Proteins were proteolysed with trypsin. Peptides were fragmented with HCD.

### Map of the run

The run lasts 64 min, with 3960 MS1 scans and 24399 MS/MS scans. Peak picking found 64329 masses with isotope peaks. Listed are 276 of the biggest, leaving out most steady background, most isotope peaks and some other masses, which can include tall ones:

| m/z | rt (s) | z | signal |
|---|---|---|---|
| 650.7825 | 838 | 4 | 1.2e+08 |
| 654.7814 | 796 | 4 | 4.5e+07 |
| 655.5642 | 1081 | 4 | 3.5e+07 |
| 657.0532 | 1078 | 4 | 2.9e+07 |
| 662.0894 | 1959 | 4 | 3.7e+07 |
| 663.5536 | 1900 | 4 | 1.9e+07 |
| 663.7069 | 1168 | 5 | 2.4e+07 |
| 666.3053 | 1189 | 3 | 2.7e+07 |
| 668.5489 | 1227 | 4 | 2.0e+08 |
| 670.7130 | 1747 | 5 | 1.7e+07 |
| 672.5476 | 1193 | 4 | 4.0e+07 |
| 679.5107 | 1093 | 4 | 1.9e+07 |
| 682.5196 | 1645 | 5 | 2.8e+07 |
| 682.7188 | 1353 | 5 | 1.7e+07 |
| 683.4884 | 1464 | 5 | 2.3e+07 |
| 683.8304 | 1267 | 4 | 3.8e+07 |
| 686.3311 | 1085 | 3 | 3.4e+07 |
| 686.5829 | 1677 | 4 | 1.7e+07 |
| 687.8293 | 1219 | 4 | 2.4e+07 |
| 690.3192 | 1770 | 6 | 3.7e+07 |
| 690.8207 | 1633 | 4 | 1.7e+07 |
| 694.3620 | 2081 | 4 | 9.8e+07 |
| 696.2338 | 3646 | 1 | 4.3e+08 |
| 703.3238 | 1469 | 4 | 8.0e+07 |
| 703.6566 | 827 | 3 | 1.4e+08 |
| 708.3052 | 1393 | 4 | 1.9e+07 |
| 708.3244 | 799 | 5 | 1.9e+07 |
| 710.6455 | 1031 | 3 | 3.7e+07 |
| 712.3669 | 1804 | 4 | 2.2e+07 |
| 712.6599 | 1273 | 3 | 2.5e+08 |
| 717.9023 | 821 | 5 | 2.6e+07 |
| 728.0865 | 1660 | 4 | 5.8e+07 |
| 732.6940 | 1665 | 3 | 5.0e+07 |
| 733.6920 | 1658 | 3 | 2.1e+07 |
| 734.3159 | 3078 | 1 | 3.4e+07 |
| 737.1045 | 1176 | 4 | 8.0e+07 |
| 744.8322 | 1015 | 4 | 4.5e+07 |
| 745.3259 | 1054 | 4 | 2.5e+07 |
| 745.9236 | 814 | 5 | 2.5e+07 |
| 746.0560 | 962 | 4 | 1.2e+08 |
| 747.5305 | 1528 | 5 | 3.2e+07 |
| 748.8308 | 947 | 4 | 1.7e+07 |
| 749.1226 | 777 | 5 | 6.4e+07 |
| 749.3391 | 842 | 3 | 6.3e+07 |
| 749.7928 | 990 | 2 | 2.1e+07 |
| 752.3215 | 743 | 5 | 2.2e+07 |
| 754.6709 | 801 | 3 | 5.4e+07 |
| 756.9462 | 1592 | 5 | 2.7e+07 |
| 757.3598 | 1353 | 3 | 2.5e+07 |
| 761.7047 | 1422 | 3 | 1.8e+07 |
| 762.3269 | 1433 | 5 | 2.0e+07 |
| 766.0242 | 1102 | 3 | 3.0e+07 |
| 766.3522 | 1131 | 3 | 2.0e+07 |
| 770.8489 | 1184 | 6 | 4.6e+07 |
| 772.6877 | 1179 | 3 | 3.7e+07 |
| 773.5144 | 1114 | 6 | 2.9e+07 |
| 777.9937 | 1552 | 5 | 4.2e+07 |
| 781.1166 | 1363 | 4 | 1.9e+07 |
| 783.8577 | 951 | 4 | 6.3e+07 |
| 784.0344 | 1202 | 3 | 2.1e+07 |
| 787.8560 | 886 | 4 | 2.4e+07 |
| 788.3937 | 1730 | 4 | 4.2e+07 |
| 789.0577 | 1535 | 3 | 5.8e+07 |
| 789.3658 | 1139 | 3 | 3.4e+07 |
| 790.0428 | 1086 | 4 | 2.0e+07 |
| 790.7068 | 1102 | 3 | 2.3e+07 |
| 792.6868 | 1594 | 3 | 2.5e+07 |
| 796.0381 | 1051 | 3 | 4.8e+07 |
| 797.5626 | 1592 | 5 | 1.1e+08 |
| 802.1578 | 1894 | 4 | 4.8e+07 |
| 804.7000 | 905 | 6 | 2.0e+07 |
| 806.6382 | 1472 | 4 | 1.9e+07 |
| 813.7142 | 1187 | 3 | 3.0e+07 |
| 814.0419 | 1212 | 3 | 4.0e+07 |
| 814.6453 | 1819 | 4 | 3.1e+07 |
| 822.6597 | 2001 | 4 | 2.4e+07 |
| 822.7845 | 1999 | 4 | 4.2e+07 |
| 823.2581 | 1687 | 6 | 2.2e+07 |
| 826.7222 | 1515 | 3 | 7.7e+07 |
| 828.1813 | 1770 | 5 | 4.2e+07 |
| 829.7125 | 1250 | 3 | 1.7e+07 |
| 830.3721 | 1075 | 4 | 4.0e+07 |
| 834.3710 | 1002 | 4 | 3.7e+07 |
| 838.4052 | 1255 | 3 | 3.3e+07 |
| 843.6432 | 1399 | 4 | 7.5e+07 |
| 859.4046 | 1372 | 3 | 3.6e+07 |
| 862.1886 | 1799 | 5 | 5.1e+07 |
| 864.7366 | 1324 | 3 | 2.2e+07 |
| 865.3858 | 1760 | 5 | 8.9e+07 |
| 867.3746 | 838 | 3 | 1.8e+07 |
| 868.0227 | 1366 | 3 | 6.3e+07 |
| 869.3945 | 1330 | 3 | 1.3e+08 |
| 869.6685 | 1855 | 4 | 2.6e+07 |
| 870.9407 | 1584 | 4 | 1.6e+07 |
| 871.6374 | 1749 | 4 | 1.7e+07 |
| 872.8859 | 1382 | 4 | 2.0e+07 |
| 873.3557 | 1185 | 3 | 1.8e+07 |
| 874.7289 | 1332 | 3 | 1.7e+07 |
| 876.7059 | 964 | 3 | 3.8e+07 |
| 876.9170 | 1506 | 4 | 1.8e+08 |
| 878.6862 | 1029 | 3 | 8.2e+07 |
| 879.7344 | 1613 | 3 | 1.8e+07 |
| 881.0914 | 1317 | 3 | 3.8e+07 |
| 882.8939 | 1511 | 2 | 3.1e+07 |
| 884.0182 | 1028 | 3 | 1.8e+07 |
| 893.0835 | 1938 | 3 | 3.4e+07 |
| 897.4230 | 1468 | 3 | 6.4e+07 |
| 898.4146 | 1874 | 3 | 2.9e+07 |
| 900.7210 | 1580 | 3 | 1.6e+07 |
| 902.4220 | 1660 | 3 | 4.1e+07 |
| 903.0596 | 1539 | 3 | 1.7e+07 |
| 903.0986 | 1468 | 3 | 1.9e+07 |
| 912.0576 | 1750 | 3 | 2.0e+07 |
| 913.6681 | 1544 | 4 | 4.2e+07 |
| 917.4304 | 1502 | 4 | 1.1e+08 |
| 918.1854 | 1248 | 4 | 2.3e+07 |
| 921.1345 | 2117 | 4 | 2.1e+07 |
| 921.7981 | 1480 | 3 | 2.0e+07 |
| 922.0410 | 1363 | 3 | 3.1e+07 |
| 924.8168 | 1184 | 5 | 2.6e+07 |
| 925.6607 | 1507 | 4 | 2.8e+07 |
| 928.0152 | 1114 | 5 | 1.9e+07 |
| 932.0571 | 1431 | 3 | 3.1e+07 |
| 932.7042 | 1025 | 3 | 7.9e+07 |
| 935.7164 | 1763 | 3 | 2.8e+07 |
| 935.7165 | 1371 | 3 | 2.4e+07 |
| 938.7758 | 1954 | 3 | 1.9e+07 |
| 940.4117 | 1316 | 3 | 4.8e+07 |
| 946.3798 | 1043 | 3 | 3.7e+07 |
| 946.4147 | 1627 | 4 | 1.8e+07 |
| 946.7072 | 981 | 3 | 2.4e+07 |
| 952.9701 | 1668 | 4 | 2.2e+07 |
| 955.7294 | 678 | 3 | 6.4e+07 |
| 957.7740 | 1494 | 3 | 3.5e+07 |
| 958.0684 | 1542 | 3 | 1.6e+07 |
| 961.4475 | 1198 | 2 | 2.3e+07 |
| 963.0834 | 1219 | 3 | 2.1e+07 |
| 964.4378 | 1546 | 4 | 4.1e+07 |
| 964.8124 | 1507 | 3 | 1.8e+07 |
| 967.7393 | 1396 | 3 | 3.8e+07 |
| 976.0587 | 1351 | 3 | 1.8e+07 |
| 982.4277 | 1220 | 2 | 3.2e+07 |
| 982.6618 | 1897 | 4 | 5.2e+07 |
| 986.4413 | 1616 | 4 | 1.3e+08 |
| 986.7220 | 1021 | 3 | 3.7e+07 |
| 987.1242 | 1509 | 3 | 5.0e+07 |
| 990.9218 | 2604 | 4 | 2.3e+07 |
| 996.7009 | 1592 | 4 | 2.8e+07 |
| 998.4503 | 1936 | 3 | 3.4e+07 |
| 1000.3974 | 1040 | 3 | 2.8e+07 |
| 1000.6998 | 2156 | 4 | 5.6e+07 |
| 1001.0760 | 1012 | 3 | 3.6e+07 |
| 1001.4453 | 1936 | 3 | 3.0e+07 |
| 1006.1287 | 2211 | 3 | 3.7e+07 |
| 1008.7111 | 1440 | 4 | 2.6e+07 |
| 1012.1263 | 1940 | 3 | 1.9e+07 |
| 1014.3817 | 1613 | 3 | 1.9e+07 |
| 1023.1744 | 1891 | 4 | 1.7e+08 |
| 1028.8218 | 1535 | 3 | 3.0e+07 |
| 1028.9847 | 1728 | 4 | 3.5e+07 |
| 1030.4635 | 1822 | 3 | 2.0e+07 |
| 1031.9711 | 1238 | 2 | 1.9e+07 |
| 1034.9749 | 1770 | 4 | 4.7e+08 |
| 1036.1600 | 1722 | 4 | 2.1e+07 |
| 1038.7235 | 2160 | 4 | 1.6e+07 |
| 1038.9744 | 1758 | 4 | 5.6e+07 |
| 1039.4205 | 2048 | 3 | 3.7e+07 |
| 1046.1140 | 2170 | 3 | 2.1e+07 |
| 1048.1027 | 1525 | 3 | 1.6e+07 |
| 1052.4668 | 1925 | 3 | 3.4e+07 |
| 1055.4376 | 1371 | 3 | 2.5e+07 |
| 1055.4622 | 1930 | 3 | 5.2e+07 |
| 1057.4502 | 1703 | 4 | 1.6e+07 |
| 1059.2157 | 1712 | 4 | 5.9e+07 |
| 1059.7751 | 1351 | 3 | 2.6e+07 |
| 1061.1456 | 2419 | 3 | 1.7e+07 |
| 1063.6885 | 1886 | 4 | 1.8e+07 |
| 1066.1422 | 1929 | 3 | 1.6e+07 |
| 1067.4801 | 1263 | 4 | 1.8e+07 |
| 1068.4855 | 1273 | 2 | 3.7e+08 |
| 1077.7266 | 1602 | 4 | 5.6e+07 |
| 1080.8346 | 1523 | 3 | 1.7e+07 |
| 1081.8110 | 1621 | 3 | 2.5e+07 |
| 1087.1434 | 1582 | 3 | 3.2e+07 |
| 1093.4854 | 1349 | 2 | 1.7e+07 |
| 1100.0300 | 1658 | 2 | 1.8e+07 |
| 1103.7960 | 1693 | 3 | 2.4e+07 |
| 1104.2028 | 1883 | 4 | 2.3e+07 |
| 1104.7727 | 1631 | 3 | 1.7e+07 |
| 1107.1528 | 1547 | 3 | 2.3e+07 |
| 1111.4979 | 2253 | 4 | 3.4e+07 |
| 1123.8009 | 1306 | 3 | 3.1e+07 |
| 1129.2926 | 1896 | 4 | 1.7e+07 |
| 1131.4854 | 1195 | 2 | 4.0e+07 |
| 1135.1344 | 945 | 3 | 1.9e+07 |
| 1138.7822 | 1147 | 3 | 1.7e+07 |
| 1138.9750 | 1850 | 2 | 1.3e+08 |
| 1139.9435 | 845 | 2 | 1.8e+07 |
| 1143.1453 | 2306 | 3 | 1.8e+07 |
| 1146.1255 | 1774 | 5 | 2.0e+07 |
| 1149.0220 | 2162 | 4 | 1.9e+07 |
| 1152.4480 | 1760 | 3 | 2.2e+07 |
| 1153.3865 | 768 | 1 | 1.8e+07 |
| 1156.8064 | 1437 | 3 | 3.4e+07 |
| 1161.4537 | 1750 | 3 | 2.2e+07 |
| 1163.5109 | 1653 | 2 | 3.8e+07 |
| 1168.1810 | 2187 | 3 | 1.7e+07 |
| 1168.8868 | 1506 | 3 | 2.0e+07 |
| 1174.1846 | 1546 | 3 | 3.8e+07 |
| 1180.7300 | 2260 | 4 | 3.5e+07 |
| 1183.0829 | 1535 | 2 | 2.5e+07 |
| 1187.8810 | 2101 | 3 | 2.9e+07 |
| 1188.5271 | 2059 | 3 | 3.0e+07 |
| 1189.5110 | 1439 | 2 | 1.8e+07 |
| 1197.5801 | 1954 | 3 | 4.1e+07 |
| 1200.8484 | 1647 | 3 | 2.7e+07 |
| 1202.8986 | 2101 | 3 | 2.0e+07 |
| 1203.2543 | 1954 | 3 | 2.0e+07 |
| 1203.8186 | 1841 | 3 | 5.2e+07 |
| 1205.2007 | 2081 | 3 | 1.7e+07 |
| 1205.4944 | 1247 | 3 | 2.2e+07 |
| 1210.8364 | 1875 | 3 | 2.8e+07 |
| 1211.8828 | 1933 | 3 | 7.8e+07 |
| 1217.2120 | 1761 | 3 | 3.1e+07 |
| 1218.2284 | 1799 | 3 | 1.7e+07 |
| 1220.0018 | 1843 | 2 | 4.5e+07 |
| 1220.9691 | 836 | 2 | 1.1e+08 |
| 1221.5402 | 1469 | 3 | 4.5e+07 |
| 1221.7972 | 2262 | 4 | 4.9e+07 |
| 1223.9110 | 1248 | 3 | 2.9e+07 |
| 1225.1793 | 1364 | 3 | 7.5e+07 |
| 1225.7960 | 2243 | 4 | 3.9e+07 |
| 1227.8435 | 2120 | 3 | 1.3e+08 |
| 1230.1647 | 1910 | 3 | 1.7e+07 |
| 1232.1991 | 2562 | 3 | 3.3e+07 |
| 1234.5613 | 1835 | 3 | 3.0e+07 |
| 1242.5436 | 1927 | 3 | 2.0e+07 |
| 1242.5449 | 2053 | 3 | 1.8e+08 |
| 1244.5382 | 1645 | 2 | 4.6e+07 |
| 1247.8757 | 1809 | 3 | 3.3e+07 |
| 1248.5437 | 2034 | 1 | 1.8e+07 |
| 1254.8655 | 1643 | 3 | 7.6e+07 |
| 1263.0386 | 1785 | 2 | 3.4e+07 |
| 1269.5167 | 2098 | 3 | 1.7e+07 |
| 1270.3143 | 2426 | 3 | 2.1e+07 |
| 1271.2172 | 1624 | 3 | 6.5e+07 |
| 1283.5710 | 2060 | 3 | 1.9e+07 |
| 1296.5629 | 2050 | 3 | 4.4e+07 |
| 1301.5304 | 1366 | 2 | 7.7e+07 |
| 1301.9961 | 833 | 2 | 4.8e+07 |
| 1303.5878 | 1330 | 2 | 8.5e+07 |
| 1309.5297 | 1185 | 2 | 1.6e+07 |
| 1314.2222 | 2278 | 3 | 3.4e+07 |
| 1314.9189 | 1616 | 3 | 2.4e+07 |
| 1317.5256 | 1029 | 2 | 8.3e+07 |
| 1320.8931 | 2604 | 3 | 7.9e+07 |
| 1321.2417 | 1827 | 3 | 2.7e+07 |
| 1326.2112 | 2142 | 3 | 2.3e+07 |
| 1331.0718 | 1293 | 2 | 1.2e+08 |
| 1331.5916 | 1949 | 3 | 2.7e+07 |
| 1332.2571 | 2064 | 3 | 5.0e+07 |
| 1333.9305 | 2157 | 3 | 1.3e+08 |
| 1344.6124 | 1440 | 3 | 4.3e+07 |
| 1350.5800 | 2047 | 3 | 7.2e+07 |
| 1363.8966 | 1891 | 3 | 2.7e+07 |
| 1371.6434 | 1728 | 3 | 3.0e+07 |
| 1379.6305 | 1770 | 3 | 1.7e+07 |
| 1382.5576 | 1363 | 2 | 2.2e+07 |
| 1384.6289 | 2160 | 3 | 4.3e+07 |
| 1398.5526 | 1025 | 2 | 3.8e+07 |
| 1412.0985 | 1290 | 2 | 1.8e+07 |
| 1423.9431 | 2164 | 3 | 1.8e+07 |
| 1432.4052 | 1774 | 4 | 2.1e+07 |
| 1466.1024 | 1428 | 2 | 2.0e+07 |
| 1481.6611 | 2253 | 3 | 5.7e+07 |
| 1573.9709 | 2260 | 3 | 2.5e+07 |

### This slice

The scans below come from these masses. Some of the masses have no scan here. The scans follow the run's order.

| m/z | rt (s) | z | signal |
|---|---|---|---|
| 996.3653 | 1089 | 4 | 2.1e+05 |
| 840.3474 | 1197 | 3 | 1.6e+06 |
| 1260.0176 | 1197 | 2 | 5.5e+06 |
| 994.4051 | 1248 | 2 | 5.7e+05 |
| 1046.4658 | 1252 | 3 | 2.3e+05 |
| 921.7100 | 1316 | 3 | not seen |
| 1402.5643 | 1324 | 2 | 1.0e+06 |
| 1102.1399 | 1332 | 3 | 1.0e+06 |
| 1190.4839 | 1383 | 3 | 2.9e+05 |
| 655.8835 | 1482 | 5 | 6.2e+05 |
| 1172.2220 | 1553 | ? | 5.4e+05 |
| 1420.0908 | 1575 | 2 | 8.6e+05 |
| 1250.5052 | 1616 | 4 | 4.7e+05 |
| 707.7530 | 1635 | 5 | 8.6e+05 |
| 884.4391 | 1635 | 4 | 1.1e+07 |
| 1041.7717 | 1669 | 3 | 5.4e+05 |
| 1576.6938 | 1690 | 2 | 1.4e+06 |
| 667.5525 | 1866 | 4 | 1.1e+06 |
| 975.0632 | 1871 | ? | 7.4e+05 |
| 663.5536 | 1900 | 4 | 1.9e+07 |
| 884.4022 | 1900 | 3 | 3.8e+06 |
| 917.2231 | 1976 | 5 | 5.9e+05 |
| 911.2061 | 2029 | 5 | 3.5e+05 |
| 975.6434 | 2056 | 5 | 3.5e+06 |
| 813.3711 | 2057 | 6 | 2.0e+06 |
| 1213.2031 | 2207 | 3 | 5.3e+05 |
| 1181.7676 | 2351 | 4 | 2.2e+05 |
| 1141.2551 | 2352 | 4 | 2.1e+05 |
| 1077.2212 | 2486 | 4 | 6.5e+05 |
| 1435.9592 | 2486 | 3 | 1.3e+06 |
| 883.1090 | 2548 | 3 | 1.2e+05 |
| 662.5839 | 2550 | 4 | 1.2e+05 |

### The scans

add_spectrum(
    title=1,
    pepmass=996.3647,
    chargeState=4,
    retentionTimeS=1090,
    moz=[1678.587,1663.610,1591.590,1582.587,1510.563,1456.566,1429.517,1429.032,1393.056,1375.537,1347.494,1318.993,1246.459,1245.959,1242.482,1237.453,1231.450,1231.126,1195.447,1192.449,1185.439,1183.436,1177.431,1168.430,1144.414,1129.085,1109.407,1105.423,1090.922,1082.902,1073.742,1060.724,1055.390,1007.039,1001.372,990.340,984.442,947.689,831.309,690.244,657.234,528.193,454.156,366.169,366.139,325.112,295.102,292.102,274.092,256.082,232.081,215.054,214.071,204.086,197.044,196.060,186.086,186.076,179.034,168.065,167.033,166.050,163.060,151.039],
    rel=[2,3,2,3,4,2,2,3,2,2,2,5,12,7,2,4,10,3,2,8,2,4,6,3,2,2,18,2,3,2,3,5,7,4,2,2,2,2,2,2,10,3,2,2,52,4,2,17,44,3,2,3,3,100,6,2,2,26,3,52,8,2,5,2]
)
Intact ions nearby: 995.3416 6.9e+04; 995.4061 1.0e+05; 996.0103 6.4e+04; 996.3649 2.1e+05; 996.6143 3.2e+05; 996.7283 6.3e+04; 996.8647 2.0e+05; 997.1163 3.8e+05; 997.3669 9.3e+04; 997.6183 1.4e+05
Best hit: no reliable match

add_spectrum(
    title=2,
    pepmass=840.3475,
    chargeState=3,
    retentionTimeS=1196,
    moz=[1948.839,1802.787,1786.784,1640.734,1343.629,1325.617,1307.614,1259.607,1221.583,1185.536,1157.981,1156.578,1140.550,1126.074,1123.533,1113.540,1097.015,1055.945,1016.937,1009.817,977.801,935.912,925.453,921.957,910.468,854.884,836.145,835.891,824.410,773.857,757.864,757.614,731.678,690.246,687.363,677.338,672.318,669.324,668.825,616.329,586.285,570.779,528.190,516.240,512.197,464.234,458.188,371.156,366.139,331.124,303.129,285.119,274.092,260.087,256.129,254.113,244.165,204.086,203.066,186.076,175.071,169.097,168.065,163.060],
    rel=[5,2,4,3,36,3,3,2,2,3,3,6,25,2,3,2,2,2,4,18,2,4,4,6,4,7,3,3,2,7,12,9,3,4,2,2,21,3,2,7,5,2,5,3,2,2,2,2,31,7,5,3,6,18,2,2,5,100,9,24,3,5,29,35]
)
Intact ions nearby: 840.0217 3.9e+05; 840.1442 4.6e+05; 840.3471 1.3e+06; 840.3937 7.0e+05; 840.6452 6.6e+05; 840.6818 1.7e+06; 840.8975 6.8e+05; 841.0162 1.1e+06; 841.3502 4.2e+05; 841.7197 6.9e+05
Best hit: NTTFNVESTK, glycosylated (about 1378 Da of glycan, composition uncertain) [highly likely]
Fragment assignments: 168.065 [ox HexNAc-2H2O]; 186.076 [ox HexNAc-H2O]; 204.086 [ox HexNAc]; 366.139 [ox HexHexNAc]; 464.234 [y4+]; 516.240 [Y2+++]; 528.190 [ox Hex2HexNAc]; 570.779 [Y0++]; 672.318 [Y1++]; 677.338 [b6+]; 773.857 [Y2++]; 824.410 [y7+]; 854.884 [Y3++]; 925.453 [y8+]; 935.912 [Y4++]; 1016.937 [Y5++]; 1140.550 [Y0+]; 1343.629 [Y1+]

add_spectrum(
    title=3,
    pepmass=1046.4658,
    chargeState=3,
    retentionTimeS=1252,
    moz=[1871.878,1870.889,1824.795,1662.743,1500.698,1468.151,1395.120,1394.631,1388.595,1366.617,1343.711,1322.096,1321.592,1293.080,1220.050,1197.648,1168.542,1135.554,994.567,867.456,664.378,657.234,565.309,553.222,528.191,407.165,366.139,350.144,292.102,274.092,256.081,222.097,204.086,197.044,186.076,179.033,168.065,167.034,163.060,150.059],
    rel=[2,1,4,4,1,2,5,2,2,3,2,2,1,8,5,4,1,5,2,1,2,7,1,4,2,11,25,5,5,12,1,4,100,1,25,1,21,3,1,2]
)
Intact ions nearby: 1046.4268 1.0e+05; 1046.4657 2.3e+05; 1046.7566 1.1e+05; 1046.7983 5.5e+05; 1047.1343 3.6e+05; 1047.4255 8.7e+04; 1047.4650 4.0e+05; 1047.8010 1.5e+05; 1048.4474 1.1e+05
Best hit: NVTLHVPSK plus an N-glycan near 2143 Da; its composition is open [highly likely]
Fragment assignments: 168.065 [ox HexNAc-2H2O]; 186.076 [ox HexNAc-H2O]; 204.086 [ox HexNAc]; 366.139 [ox HexHexNAc]; 528.191 [ox Hex2HexNAc]; 565.309 [b5+]; 664.378 [b6+]; 994.567 [Y0+]; 1197.648 [Y1+]; 1343.711 [Y1+Fuc+]

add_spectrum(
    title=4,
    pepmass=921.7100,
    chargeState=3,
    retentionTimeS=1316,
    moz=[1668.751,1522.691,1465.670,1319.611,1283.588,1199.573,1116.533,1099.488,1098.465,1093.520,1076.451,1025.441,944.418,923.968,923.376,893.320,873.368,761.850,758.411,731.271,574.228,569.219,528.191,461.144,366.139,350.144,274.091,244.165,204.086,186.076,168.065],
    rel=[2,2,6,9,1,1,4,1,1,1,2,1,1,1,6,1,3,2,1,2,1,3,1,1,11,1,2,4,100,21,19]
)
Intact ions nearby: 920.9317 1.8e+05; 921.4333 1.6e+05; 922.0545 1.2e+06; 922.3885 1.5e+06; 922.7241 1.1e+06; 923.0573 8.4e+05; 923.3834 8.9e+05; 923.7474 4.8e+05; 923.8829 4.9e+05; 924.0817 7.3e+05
Best hit: unassigned

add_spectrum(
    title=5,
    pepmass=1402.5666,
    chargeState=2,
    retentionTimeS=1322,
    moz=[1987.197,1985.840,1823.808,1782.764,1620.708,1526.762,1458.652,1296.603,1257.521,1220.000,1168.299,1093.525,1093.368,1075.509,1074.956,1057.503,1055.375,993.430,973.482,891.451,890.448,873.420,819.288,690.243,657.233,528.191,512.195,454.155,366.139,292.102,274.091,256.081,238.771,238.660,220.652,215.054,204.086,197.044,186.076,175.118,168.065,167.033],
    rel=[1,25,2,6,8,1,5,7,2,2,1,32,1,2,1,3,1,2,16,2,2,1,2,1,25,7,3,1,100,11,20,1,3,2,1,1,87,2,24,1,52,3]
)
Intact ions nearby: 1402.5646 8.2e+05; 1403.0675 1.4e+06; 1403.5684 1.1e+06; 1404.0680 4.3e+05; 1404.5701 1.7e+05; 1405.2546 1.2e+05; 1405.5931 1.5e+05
Best hit: no peptide assigned

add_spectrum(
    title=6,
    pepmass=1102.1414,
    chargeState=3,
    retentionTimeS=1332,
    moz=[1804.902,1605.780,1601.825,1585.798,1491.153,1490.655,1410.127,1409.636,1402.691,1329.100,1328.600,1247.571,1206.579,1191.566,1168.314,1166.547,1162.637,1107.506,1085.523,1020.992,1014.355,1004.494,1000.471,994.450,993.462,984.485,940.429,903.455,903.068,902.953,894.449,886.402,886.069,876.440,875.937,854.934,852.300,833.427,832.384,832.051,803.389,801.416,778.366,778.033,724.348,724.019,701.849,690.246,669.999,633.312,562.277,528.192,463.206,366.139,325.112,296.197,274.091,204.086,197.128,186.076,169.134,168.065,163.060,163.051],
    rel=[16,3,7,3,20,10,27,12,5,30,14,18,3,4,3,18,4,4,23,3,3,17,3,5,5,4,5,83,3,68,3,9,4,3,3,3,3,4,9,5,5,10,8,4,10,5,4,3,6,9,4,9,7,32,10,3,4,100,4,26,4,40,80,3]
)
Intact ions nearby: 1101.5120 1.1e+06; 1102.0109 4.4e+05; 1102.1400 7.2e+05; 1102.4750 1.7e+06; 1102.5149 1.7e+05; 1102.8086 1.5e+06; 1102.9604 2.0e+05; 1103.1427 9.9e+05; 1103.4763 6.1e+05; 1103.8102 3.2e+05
Best hit: KAPVVN(+1702.58)C(+57.02)SIAVC(+57.02)QR [highly likely]
Fragment assignments: 168.065 [ox HexNAc-2H2O]; 169.134 [int PV-CO]; 186.076 [ox HexNAc-H2O]; 197.128 [int PV]; 204.086 [ox HexNAc]; 296.197 [int PVV]; 366.139 [ox HexHexNAc]; 463.206 [y3+]; 528.192 [ox Hex2HexNAc]; 562.277 [y4+]; 633.312 [y5+]; 669.999 [Y2+++]; 701.849 [y12++]; 724.019 [Y3+++]; 724.348 [Y3+++ iso1]; 778.033 [Y4+++]; 778.366 [Y4+++ iso1]; 801.416 [Y0++]; 832.051 [Y5+++]; 832.384 [Y5+++ iso1]; 833.427 [y7+]; 902.953 [Y1++]; 903.455 [Y1++ iso1]; 993.462 [y8+]; 1004.494 [Y2++]; 1085.523 [Y3++]; 1107.506 [y9+]; 1166.547 [Y4++]; 1206.579 [y10+]; 1247.571 [Y5++]; 1402.691 [y12+]; 1601.825 [Y0+]; 1804.902 [Y1+]

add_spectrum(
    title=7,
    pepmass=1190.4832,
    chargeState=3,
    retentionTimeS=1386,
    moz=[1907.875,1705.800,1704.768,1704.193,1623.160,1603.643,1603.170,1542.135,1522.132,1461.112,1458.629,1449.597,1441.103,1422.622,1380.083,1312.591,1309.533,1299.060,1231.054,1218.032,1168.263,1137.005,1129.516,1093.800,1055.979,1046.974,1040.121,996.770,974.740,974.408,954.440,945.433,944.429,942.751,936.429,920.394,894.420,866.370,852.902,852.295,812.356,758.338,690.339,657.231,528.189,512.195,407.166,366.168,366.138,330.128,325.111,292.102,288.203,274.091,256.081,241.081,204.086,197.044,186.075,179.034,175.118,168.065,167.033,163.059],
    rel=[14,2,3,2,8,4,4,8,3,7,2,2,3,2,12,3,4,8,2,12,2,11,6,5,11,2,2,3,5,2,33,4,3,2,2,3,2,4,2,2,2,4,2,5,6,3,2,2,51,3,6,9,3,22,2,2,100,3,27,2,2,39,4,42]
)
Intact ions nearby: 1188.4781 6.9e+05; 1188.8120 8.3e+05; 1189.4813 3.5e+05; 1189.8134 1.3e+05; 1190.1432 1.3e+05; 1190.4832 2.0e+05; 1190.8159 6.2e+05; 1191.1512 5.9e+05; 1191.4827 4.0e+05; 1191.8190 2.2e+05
Best hit: EEAMLYHNQTAELR with an N-glycan of about 1865 Da, composition not settled [highly likely]
Fragment assignments: 168.065 [ox HexNAc-2H2O]; 175.118 [y1+]; 186.075 [ox HexNAc-H2O]; 204.086 [ox HexNAc]; 241.081 [b2-H2O+]; 288.203 [y2+]; 330.128 [b3+]; 366.138 [ox HexHexNAc]; 528.189 [ox Hex2HexNAc]; 758.338 [Y3+++]; 812.356 [Y4+++]; 852.902 [Y0++]; 866.370 [Y5+++]; 954.440 [Y1++]; 1055.979 [Y2++]; 1137.005 [Y3++]; 1218.032 [Y4++]; 1299.060 [Y5++]; 1704.768 [Y0+]; 1907.875 [Y1+]

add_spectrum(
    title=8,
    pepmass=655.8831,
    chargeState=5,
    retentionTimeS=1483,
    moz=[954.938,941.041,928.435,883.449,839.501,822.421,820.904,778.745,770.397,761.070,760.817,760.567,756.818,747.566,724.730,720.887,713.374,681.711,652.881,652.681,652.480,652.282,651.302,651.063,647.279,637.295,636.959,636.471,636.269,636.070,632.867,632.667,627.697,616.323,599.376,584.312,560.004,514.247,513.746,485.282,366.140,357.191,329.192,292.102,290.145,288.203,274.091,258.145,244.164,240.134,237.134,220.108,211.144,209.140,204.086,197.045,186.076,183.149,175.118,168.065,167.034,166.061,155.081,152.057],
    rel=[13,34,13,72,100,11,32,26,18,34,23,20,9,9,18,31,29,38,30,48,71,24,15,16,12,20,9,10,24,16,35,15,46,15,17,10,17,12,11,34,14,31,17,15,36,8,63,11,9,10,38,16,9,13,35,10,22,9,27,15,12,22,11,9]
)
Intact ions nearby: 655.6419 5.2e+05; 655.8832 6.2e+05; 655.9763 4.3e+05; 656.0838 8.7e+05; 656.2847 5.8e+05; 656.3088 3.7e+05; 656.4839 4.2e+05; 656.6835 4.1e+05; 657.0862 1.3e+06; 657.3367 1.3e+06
Best hit: unassigned

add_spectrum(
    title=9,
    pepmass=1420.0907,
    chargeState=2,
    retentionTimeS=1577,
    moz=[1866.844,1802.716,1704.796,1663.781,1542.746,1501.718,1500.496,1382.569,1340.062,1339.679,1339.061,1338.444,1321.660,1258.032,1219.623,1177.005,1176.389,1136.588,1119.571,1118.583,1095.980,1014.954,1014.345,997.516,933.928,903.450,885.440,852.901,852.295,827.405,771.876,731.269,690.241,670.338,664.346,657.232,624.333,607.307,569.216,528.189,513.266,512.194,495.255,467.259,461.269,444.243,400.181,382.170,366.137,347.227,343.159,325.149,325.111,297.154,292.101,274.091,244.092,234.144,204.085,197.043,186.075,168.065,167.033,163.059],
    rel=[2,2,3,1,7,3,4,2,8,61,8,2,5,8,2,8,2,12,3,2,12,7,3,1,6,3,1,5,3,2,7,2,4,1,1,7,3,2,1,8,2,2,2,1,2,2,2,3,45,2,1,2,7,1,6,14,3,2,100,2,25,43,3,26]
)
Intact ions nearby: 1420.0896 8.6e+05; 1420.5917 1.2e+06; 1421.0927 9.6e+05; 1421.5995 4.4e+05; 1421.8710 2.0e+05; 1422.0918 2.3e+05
Best hit: ENVGIYNLSK, glycosylated (about 1703 Da of glycan, composition uncertain) [highly likely]
Fragment assignments: 168.065 [ox HexNAc-2H2O]; 186.075 [ox HexNAc-H2O]; 204.085 [ox HexNAc]; 234.144 [y2+]; 244.092 [b2+]; 325.149 [b3-H2O+]; 343.159 [b3+]; 347.227 [y3+]; 366.137 [ox HexHexNAc]; 382.170 [b4-H2O+]; 400.181 [b4+]; 444.243 [y4-NH3+]; 461.269 [y4+]; 495.255 [b5-H2O+]; 513.266 [b5+]; 528.189 [ox Hex2HexNAc]; 607.307 [y5-NH3+]; 624.333 [y5+]; 670.338 [Y1++]; 771.876 [Y2++]; 852.901 [Y3++]; 885.440 [b8-H2O+]; 903.450 [b8+]; 933.928 [Y4++]; 1014.954 [Y5++]; 1136.588 [Y0+]; 1339.679 [Y1+]; 1542.746 [Y2+]; 1704.796 [Y3+]; 1866.844 [Y4+]

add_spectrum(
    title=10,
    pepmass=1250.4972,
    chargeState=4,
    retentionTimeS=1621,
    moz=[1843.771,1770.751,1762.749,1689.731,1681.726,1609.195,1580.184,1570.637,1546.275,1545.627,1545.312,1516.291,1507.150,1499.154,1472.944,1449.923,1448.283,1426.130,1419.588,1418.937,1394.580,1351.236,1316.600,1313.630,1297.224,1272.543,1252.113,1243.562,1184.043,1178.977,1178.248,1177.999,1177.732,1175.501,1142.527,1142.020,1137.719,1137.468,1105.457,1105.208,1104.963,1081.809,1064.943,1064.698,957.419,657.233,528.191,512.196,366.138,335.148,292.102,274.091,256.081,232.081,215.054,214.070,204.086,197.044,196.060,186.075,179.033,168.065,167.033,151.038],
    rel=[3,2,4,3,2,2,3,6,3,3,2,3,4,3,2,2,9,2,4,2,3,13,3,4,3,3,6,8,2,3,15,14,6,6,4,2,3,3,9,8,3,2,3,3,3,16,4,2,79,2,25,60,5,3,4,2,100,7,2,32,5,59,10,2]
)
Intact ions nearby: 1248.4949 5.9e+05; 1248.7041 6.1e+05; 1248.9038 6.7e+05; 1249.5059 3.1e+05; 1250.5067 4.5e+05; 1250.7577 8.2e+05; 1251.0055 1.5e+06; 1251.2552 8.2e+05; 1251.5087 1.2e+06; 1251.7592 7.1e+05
Best hit: no confident match

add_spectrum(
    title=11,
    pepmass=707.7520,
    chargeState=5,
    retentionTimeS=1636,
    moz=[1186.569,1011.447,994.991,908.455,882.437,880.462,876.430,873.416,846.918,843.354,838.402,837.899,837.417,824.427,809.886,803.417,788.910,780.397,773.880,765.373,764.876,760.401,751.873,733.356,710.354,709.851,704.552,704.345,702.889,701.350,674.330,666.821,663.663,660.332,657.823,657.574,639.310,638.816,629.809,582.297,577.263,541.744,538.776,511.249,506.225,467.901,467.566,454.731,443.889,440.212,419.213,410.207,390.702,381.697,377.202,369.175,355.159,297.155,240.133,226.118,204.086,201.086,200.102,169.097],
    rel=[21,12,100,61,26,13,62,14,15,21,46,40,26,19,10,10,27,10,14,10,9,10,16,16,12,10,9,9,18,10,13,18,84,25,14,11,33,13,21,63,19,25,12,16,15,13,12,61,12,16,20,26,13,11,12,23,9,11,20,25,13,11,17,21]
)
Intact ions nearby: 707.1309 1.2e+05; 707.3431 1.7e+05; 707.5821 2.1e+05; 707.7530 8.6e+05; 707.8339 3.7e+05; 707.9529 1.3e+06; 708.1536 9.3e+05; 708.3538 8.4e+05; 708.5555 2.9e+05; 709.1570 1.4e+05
Best hit: ARPAADPTGAPAAEAAQPQAQVAAHPEQTAPWTEK [highly likely]
Fragment assignments: 169.097 [int PA]; 200.102 [int AQ]; 201.086 [int AE]; 226.118 [int QP]; 240.133 [int PAA]; 297.155 [int AQP]; 355.159 [int PEQ]; 369.175 [int PAAE]; 377.202 [y3+]; 381.697 [b8-H2O++]; 390.702 [b8++]; 410.207 [b9-H2O++]; 419.213 [b9++]; 440.212 [int PAAEA]; 454.731 [b10++]; 511.249 [int PAAEAA]; 538.776 [b12++]; 582.297 [b6+]; 629.809 [b14-H2O++]; 638.816 [b14++]; 660.332 [y5+]; 663.663 [y18+++]; 674.330 [b15++]; 704.345 [prec-NH3^5]; 709.851 [b16++]; 710.354 [b16++ iso1]; 733.356 [y13++]; 764.876 [b17-H2O++]; 765.373 [b17-NH3++]; 773.880 [b17++]; 780.397 [b8+]; 837.417 [b9+]; 838.402 [y15-NH3++]; 846.918 [y15++]; 876.430 [y25+++]; 880.462 [a10+]; 882.437 [y16++]; 908.455 [b10+]; 994.991 [y18++]; 1186.569 [y10+]

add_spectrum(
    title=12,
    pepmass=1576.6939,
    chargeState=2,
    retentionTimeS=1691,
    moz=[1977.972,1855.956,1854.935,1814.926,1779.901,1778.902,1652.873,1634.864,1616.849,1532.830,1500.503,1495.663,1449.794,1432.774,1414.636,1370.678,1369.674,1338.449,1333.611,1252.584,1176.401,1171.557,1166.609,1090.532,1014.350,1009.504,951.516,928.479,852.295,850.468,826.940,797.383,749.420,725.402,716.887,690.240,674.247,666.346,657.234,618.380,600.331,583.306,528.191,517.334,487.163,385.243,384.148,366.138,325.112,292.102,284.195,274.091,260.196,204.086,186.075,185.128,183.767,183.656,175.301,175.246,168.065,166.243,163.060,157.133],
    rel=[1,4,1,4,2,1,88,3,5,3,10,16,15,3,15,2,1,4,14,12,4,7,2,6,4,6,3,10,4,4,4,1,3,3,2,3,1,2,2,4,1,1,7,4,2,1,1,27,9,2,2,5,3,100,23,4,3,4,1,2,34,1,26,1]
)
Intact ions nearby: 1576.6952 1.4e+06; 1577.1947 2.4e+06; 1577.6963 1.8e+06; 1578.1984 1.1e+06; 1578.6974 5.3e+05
Best hit: LAVTNTTMTGTVLK plus an N-glycan near 1703 Da; its composition is open [highly likely]
Fragment assignments: 157.133 [a2+]; 168.065 [ox HexNAc-2H2O]; 185.128 [b2+]; 186.075 [ox HexNAc-H2O]; 204.086 [ox HexNAc]; 260.196 [y2+]; 284.195 [b3+]; 366.138 [ox HexHexNAc]; 385.243 [b4+]; 517.334 [y5+]; 528.191 [ox Hex2HexNAc]; 583.306 [b6-NH3+]; 600.331 [b6+]; 618.380 [y6+]; 725.402 [Y0++]; 749.420 [y7+]; 826.940 [Y1++]; 850.468 [y8+]; 928.479 [Y2++]; 951.516 [y9+]; 1009.504 [Y3++]; 1090.532 [Y4++]; 1166.609 [y11+]; 1171.557 [Y5++]; 1449.794 [Y0+]; 1652.873 [Y1+]; 1855.956 [Y2+]

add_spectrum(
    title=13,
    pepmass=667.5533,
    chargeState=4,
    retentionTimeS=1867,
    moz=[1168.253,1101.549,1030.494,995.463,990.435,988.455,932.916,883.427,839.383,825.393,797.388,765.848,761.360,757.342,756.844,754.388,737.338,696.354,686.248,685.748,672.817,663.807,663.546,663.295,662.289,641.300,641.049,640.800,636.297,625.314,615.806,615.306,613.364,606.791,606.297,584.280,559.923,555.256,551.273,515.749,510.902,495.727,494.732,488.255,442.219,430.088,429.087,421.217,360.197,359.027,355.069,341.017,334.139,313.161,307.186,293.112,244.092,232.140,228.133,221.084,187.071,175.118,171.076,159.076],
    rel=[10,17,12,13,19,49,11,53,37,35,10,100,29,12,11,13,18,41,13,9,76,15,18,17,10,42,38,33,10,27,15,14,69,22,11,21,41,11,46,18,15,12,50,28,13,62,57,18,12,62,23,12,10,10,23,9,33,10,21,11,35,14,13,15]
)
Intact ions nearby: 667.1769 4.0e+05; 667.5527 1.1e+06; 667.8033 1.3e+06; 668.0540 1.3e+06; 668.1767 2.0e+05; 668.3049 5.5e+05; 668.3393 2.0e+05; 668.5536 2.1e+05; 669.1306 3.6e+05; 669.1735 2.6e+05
Best hit: TC(+57.02)LH(+15.99)YLGEFGEDQIYEAHQQGR [more likely than not]
Fragment assignments: 159.076 [int GE-CO]; 175.118 [y1+]; 187.071 [int GE]; 232.140 [y2+]; 244.092 [int DQ]; 293.112 [int YE]; 313.161 [y5++]; 334.139 [int GEF]; 360.197 [y3+]; 488.255 [y4+]; 494.732 [y8++]; 510.902 [y13+++]; 551.273 [y9++]; 559.923 [y14+++]; 606.297 [y10-H2O++]; 606.791 [y10-NH3++]; 615.306 [y10++]; 615.806 [y10++ iso1]; 625.314 [y5+]; 662.289 [b11++]; 663.295 [prec-NH3++++]; 663.546 [prec-NH3++++ iso1]; 663.807 [y11-H2O++]; 672.817 [y11++]; 696.354 [y6+]; 737.338 [y12++]; 756.844 [y13-H2O++]; 757.342 [y13-NH3++]; 765.848 [y13++]; 825.393 [y7+]; 839.383 [y14++]; 988.455 [y8+]; 990.435 [b8+]; 1101.549 [y9+]

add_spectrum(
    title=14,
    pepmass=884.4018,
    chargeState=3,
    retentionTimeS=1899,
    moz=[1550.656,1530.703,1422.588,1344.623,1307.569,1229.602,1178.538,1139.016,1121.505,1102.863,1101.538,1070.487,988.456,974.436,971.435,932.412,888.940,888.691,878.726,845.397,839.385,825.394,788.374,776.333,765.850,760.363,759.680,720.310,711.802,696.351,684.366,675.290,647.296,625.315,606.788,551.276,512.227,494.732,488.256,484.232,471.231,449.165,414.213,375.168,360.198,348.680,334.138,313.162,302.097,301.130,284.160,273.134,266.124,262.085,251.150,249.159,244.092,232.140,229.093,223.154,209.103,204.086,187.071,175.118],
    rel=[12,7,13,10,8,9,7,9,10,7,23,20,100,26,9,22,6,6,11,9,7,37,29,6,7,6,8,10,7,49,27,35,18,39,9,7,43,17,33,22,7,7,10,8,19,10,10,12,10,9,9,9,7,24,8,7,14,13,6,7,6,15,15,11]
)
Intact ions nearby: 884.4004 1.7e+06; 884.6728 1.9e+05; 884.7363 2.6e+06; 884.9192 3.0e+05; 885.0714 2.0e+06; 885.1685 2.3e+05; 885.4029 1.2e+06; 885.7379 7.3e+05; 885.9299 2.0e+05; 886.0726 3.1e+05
Best hit: TC(+57.02)LHYLGEFGEDQIYEAHQQGR [almost certain]
Fragment assignments: 175.118 [y1+]; 187.071 [int GE]; 209.103 [int AH]; 223.154 [int LH-CO]; 232.140 [y2+]; 244.092 [int DQ]; 251.150 [int LH]; 262.085 [b2+]; 266.124 [int HQ]; 273.134 [int HY-CO]; 301.130 [int HY]; 302.097 [int GED]; 313.162 [y5++]; 334.138 [int GEF]; 348.680 [y6++]; 360.198 [y3+]; 375.168 [b3+]; 414.213 [int LHY]; 449.165 [int FGED]; 471.231 [y4-NH3+]; 484.232 [a4+]; 488.256 [y4+]; 494.732 [y8++]; 512.227 [b4+]; 551.276 [y9++]; 606.788 [y10-NH3++]; 625.315 [y5+]; 647.296 [a5+]; 675.290 [b5+]; 696.351 [y6+]; 711.802 [b12++]; 759.680 [y19+++]; 765.850 [y13++]; 788.374 [b6+]; 825.394 [y7+]; 839.385 [y14++]; 845.397 [b7+]; 878.726 [prec-NH3+++]; 932.412 [y16++]; 971.435 [y8-NH3+]; 974.436 [b8+]; 988.456 [y8+]; 1070.487 [y18++]; 1101.538 [y9+]; 1121.505 [b9+]; 1139.016 [y19++]; 1229.602 [y10+]; 1307.569 [b11+]; 1344.623 [y11+]; 1422.588 [b12+]; 1550.656 [b13+]

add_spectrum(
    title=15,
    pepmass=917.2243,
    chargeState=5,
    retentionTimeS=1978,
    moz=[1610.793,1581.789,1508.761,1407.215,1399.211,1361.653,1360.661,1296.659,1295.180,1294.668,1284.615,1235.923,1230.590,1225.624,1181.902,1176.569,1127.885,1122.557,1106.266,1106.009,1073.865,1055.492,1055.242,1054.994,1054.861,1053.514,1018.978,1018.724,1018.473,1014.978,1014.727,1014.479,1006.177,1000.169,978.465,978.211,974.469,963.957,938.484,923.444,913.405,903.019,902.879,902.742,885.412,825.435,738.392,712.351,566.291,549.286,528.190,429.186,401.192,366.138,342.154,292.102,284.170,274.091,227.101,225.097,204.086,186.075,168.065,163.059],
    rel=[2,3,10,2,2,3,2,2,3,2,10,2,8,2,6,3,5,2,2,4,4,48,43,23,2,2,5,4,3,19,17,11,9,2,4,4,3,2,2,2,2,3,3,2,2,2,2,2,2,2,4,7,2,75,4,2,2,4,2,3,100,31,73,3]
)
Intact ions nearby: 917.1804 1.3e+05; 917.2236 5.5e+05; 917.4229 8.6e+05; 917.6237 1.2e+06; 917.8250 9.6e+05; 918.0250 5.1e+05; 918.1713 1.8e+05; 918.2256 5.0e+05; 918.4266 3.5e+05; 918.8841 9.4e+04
Best hit: FGHSPLVNLTGGLSHASDVVLYHQHK with an N-glycan of about 1769 Da, composition not settled [highly likely]
Fragment assignments: 168.065 [ox HexNAc-2H2O]; 186.075 [ox HexNAc-H2O]; 204.086 [ox HexNAc]; 225.097 [int HS]; 284.170 [y2+]; 342.154 [b3+]; 366.138 [ox HexHexNAc]; 401.192 [a4+]; 429.186 [b4+]; 528.190 [ox Hex2HexNAc]; 549.286 [y4+]; 712.351 [y5+]; 738.392 [b7+]; 825.435 [y6+]; 938.484 [Y0+++]; 1006.177 [Y1+++]; 1054.861 [Y1+Fuc+++]; 1073.865 [Y2+++]; 1122.557 [Y2+Fuc+++]; 1127.885 [Y3+++]; 1181.902 [Y4+++]; 1225.624 [y10+]; 1235.923 [Y5+++]; 1296.659 [y11+]; 1407.215 [Y0++]; 1508.761 [Y1++]; 1581.789 [Y1+Fuc++]

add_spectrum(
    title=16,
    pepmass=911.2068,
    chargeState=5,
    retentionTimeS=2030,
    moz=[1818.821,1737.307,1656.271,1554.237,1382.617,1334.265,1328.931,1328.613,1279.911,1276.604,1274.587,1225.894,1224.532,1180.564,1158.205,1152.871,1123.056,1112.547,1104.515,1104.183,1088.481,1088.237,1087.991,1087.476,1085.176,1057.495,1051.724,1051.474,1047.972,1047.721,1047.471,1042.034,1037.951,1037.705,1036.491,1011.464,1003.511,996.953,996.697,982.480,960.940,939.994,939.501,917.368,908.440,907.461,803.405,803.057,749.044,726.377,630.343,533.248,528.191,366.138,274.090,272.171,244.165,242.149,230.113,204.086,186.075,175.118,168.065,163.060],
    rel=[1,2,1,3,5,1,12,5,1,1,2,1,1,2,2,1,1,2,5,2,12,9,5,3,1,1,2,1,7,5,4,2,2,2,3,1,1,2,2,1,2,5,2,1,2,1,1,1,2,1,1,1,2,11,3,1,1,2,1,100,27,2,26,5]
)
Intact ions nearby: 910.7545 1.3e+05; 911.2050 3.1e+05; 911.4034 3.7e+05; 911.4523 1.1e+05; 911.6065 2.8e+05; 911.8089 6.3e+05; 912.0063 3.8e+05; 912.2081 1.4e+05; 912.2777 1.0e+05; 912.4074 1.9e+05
Best hit: IQGEEIVFHDLN(+1647.61)LTAHGISHC(+57.02)PTC(+57.02)R [highly likely]
Fragment assignments: 168.065 [ox HexNAc-2H2O]; 175.118 [y1+]; 186.075 [ox HexNAc-H2O]; 204.086 [ox HexNAc]; 242.149 [b2+]; 366.138 [ox HexHexNAc]; 528.191 [ox Hex2HexNAc]; 533.248 [y4+]; 917.368 [y7+]; 1085.176 [Y1+Fuc+++]; 1087.476 [y9+]; 1104.183 [Y2+++]; 1104.515 [Y2+++ iso1]; 1152.871 [Y2+Fuc+++]; 1158.205 [Y3+++]; 1224.532 [y10+]; 1554.237 [Y1++]

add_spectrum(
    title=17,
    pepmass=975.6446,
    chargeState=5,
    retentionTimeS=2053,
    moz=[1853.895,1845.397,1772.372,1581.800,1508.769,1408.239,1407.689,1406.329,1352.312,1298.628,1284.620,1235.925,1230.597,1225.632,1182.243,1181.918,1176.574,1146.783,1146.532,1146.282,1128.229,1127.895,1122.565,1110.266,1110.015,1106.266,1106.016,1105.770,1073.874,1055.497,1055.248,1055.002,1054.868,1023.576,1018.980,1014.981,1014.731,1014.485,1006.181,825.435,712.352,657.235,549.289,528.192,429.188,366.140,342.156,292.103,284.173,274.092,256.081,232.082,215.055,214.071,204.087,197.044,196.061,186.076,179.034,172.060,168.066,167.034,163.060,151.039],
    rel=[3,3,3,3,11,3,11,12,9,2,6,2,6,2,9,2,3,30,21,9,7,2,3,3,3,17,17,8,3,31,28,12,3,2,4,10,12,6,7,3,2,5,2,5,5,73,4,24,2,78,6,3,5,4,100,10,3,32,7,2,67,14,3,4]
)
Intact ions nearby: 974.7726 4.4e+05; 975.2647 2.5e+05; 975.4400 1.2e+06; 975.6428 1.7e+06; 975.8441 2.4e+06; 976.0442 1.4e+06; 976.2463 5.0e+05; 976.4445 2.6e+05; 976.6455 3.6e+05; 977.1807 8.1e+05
Best hit: FGHSPLVN(+2059.73)LTGGLSHASDVVLYHQHK picked at isotope +1 [highly likely]
Fragment assignments: 168.066 [ox HexNAc-2H2O]; 186.076 [ox HexNAc-H2O]; 204.087 [ox HexNAc]; 274.092 [ox NeuAc-H2O]; 284.173 [y2+]; 292.103 [ox NeuAc]; 342.156 [b3+]; 366.140 [ox HexHexNAc]; 429.188 [b4+]; 528.192 [ox Hex2HexNAc]; 549.289 [y4+]; 657.235 [ox HexHexNAcNeuAc]; 712.352 [y5+]; 825.435 [y6+]; 1006.181 [Y1+++]; 1023.576 [y8+]; 1054.868 [Y1+Fuc+++]; 1073.874 [Y2+++]; 1122.565 [Y2+Fuc+++]; 1127.895 [Y3+++]; 1128.229 [Y3+++ iso1]; 1181.918 [Y4+++]; 1182.243 [Y4+++ iso1]; 1225.632 [y10+]; 1235.925 [Y5+++]; 1508.769 [Y1++]; 1581.800 [Y1+Fuc++]; 1772.372 [Y4++]

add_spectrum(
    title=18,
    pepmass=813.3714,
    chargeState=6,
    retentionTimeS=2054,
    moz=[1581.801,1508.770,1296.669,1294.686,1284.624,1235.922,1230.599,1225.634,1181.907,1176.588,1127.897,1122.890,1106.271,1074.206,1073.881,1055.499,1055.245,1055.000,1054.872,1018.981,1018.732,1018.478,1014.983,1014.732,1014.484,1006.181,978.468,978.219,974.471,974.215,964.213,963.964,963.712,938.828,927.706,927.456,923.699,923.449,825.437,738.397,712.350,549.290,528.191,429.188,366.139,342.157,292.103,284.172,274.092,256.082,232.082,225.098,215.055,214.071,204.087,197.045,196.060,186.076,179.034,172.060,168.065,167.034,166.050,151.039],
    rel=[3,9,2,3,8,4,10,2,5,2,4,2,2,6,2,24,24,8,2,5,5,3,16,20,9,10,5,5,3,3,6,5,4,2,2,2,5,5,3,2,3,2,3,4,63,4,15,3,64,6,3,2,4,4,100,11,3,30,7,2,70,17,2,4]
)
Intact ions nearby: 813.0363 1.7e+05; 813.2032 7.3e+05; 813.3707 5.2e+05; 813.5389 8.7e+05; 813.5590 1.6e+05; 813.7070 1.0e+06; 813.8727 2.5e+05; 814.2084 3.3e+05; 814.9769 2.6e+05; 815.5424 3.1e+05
Best hit: FGHSPLVN(+2059.73)LTGGLSHASDVVLYHQHK picked at isotope +2 [highly likely]
Fragment assignments: 168.065 [ox HexNAc-2H2O]; 186.076 [ox HexNAc-H2O]; 204.087 [ox HexNAc]; 225.098 [int HS]; 274.092 [ox NeuAc-H2O]; 284.172 [y2+]; 292.103 [ox NeuAc]; 342.157 [b3+]; 366.139 [ox HexHexNAc]; 429.188 [b4+]; 528.191 [ox Hex2HexNAc]; 549.290 [y4+]; 712.350 [y5+]; 738.397 [b7+]; 825.437 [y6+]; 1006.181 [Y1+++]; 1054.872 [Y1+Fuc+++]; 1073.881 [Y2+++]; 1074.206 [Y2+++ iso1]; 1127.897 [Y3+++]; 1181.907 [Y4+++]; 1225.634 [y10+]; 1235.922 [Y5+++]; 1296.669 [y11+]; 1508.770 [Y1++]; 1581.801 [Y1+Fuc++]

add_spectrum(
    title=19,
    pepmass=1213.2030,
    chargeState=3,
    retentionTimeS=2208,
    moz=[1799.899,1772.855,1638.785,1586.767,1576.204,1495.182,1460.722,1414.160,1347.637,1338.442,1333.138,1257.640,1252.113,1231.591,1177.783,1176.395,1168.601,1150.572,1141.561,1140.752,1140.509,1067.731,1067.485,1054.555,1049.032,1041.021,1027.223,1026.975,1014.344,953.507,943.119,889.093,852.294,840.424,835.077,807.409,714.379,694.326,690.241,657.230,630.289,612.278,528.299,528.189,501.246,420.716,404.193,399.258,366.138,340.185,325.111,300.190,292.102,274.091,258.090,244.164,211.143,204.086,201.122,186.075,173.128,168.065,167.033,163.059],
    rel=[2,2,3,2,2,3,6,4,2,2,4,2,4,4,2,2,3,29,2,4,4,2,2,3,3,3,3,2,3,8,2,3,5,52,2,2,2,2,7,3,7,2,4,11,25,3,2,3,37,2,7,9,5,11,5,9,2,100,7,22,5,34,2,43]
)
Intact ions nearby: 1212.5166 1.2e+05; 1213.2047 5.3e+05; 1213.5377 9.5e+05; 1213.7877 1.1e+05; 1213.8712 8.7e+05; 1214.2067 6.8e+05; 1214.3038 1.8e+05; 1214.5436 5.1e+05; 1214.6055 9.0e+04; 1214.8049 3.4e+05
Best hit: no peptide assigned

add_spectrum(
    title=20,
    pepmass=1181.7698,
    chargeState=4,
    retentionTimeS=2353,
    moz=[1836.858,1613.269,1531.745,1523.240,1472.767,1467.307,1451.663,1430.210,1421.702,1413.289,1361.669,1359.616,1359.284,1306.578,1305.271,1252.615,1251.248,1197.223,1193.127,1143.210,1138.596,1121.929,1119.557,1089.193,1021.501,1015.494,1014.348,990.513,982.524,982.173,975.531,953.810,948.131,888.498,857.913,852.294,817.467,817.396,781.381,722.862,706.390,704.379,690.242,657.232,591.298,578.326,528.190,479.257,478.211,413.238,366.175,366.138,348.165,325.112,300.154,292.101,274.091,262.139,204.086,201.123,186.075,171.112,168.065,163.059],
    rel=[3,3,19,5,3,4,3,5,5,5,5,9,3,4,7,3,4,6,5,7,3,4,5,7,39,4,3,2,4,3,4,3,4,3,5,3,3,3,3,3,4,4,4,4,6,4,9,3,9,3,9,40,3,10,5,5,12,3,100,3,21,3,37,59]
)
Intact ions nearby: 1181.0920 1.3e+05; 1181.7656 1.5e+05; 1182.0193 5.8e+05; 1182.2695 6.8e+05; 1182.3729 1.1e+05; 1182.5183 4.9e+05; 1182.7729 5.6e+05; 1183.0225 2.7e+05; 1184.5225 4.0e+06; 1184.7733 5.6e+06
Best hit: EVHLVQFHEPDIYNYSALLLSEDK with an N-glycan of about 1865 Da, composition not settled [highly likely]
Fragment assignments: 168.065 [ox HexNAc-2H2O]; 186.075 [ox HexNAc-H2O]; 201.123 [a2+]; 204.086 [ox HexNAc]; 262.139 [y2+]; 348.165 [b3-H2O+]; 366.138 [ox HexHexNAc]; 366.175 [b3+]; 478.211 [y4+]; 479.257 [b4+]; 528.190 [ox Hex2HexNAc]; 578.326 [b5+]; 591.298 [y5+]; 704.379 [y6+]; 706.390 [b6+]; 722.862 [b12++]; 817.467 [y7+]; 888.498 [y8+]; 953.810 [Y0+++]; 975.531 [y9+]; 990.513 [b8+]; 1021.501 [Y1+++]; 1089.193 [Y2+++]; 1119.557 [b9+]; 1138.596 [y10+]; 1143.210 [Y3+++]; 1197.223 [Y4+++]; 1251.248 [Y5+++]; 1430.210 [Y0++]; 1531.745 [Y1++]

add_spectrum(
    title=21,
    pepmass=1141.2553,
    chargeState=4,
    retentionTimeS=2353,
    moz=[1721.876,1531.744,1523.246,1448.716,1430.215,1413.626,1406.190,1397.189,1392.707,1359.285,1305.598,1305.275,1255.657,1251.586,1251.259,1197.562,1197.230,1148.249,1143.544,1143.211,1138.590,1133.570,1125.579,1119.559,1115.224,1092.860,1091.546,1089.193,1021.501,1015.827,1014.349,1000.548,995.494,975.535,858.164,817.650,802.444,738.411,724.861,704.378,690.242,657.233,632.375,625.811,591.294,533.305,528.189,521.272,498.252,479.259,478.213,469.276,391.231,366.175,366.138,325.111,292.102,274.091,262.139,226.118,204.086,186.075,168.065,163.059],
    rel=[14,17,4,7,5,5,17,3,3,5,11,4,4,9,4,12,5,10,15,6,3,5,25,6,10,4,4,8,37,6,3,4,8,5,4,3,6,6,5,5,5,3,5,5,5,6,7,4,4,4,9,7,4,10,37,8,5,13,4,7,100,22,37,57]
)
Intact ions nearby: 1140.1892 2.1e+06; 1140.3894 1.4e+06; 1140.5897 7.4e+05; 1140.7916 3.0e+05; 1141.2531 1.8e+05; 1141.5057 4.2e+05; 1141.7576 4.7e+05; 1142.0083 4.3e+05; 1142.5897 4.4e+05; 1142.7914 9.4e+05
Best hit: EVHLVQFHEPDIYNYSALLLSEDK, glycosylated (about 1703 Da of glycan, composition uncertain) [highly likely]
Fragment assignments: 168.065 [ox HexNAc-2H2O]; 186.075 [ox HexNAc-H2O]; 204.086 [ox HexNAc]; 262.139 [y2+]; 366.138 [ox HexHexNAc]; 366.175 [b3+]; 478.213 [y4+]; 479.259 [b4+]; 528.189 [ox Hex2HexNAc]; 591.294 [y5+]; 704.378 [y6+]; 975.535 [y9+]; 1021.501 [Y1+++]; 1089.193 [Y2+++]; 1119.559 [b9+]; 1138.590 [y10+]; 1143.211 [Y3+++]; 1143.544 [Y3+++ iso1]; 1197.230 [Y4+++]; 1197.562 [Y4+++ iso1]; 1430.215 [Y0++]; 1531.744 [Y1++]

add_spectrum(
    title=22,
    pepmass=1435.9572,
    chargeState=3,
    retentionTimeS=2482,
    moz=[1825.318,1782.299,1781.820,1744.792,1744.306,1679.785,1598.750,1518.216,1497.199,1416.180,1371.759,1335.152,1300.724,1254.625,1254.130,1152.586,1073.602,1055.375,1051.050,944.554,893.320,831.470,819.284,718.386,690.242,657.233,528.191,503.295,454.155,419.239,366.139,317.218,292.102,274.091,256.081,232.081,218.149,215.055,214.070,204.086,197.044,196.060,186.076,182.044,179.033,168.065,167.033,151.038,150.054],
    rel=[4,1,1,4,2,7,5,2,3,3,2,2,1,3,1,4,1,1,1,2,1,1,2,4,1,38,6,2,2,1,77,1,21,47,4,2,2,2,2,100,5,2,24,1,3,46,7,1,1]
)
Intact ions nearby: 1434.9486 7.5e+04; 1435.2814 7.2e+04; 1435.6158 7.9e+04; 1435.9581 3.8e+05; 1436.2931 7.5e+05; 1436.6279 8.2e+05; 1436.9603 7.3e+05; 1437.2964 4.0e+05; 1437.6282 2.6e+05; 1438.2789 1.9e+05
Best hit: VLSN(+2204.77)NSDANLELINTWVAK [highly likely]
Fragment assignments: 168.065 [ox HexNAc-2H2O]; 186.076 [ox HexNAc-H2O]; 204.086 [ox HexNAc]; 218.149 [y2+]; 274.091 [ox NeuAc-H2O]; 292.102 [ox NeuAc]; 317.218 [y3+]; 366.139 [ox HexHexNAc]; 503.295 [y4+]; 528.191 [ox Hex2HexNAc]; 657.233 [ox HexHexNAcNeuAc]; 718.386 [y6+]; 831.470 [y7+]; 944.554 [y8+]; 1051.050 [Y0++]; 1073.602 [y9+]; 1152.586 [Y1++]; 1254.130 [Y2++]; 1254.625 [Y2++ iso1]; 1300.724 [y11+]; 1335.152 [Y3++]; 1371.759 [y12+]; 1416.180 [Y4++]; 1497.199 [Y5++]

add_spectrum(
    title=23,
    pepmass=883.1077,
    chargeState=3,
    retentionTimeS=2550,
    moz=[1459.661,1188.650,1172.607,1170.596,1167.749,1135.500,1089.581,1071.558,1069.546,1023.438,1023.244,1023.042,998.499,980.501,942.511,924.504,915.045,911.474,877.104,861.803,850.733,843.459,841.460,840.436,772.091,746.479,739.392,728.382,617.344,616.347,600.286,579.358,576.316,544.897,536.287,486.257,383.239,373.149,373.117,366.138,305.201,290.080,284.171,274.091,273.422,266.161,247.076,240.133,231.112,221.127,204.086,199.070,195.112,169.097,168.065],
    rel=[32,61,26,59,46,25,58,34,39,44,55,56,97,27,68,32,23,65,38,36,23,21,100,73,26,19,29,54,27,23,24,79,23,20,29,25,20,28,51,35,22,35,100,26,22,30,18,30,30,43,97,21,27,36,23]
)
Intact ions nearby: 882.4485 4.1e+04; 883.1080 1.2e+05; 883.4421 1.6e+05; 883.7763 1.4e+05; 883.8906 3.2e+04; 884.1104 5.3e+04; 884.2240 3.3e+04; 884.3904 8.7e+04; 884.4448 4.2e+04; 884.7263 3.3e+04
Best hit: KIEDELITFVC(+57.02)ETASATC(+57.02)PVVHK [almost certain]
Fragment assignments: 266.161 [y2-H2O+]; 284.171 [y2+]; 290.080 [int C(+57.02)E]; 383.239 [y3+]; 486.257 [b4+]; 536.287 [b9-H2O++]; 579.358 [y5+]; 728.382 [b6+]; 739.392 [y6+]; 840.436 [y7+]; 841.460 [b7+]; 877.104 [prec-H2O+++]; 911.474 [y8+]; 924.504 [b8-H2O+]; 942.511 [b8+]; 980.501 [y9-H2O+]; 998.499 [y9+]; 1069.546 [y10+]; 1071.558 [b9-H2O+]; 1089.581 [b9+]; 1170.596 [y11+]; 1188.650 [b10+]; 1459.661 [y13+]

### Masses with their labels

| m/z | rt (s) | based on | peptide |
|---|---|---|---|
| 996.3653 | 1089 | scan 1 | unknown |
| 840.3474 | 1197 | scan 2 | NTTFNVESTK with an N-glycan of about 1378 Da, composition not settled |
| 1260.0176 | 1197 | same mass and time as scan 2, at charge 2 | NTTFNVESTK with an N-glycan of about 1378 Da, composition not settled |
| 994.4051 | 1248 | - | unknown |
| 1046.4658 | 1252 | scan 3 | NVTLHVPSK, glycosylated (about 2143 Da of glycan, composition uncertain) |
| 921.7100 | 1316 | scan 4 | unknown |
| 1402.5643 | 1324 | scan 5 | unknown |
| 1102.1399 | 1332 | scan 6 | KAPVVN(+1702.58)C(+57.02)SIAVC(+57.02)QR |
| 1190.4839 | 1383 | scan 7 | EEAMLYHNQTAELR with an N-glycan of about 1865 Da, composition not settled |
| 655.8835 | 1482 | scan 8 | unknown |
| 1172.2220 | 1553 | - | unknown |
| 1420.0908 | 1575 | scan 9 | ENVGIYNLSK plus an N-glycan near 1703 Da; its composition is open |
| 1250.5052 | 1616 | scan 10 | unknown |
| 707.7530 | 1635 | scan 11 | ARPAADPTGAPAAEAAQPQAQVAAHPEQTAPWTEK |
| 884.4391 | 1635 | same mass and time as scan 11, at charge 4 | ARPAADPTGAPAAEAAQPQAQVAAHPEQTAPWTEK |
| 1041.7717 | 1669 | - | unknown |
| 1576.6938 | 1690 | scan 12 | LAVTNTTMTGTVLK plus an N-glycan near 1703 Da; its composition is open |
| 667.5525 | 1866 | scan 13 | TC(+57.02)LH(+15.99)YLGEFGEDQIYEAHQQGR (uncertain) |
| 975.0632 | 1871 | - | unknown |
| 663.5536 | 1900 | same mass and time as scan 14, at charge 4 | TC(+57.02)LHYLGEFGEDQIYEAHQQGR |
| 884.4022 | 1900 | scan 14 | TC(+57.02)LHYLGEFGEDQIYEAHQQGR |
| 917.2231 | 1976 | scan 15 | FGHSPLVNLTGGLSHASDVVLYHQHK carrying about 1769 Da of N-glycan of unsettled composition |
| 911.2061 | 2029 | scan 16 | IQGEEIVFHDLN(+1647.61)LTAHGISHC(+57.02)PTC(+57.02)R |
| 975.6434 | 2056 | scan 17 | FGHSPLVN(+2059.73)LTGGLSHASDVVLYHQHK picked at isotope +1 |
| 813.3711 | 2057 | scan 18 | FGHSPLVN(+2059.73)LTGGLSHASDVVLYHQHK picked at isotope +2 |
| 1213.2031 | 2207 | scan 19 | unknown |
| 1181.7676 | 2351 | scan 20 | EVHLVQFHEPDIYNYSALLLSEDK with an N-glycan of about 1865 Da, composition not settled |
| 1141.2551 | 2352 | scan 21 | EVHLVQFHEPDIYNYSALLLSEDK carrying about 1703 Da of N-glycan of unsettled composition |
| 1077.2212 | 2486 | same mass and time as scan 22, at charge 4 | VLSN(+2204.77)NSDANLELINTWVAK |
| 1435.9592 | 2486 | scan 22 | VLSN(+2204.77)NSDANLELINTWVAK |
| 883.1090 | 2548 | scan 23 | KIEDELITFVC(+57.02)ETASATC(+57.02)PVVHK |
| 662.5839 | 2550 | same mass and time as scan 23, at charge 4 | KIEDELITFVC(+57.02)ETASATC(+57.02)PVVHK |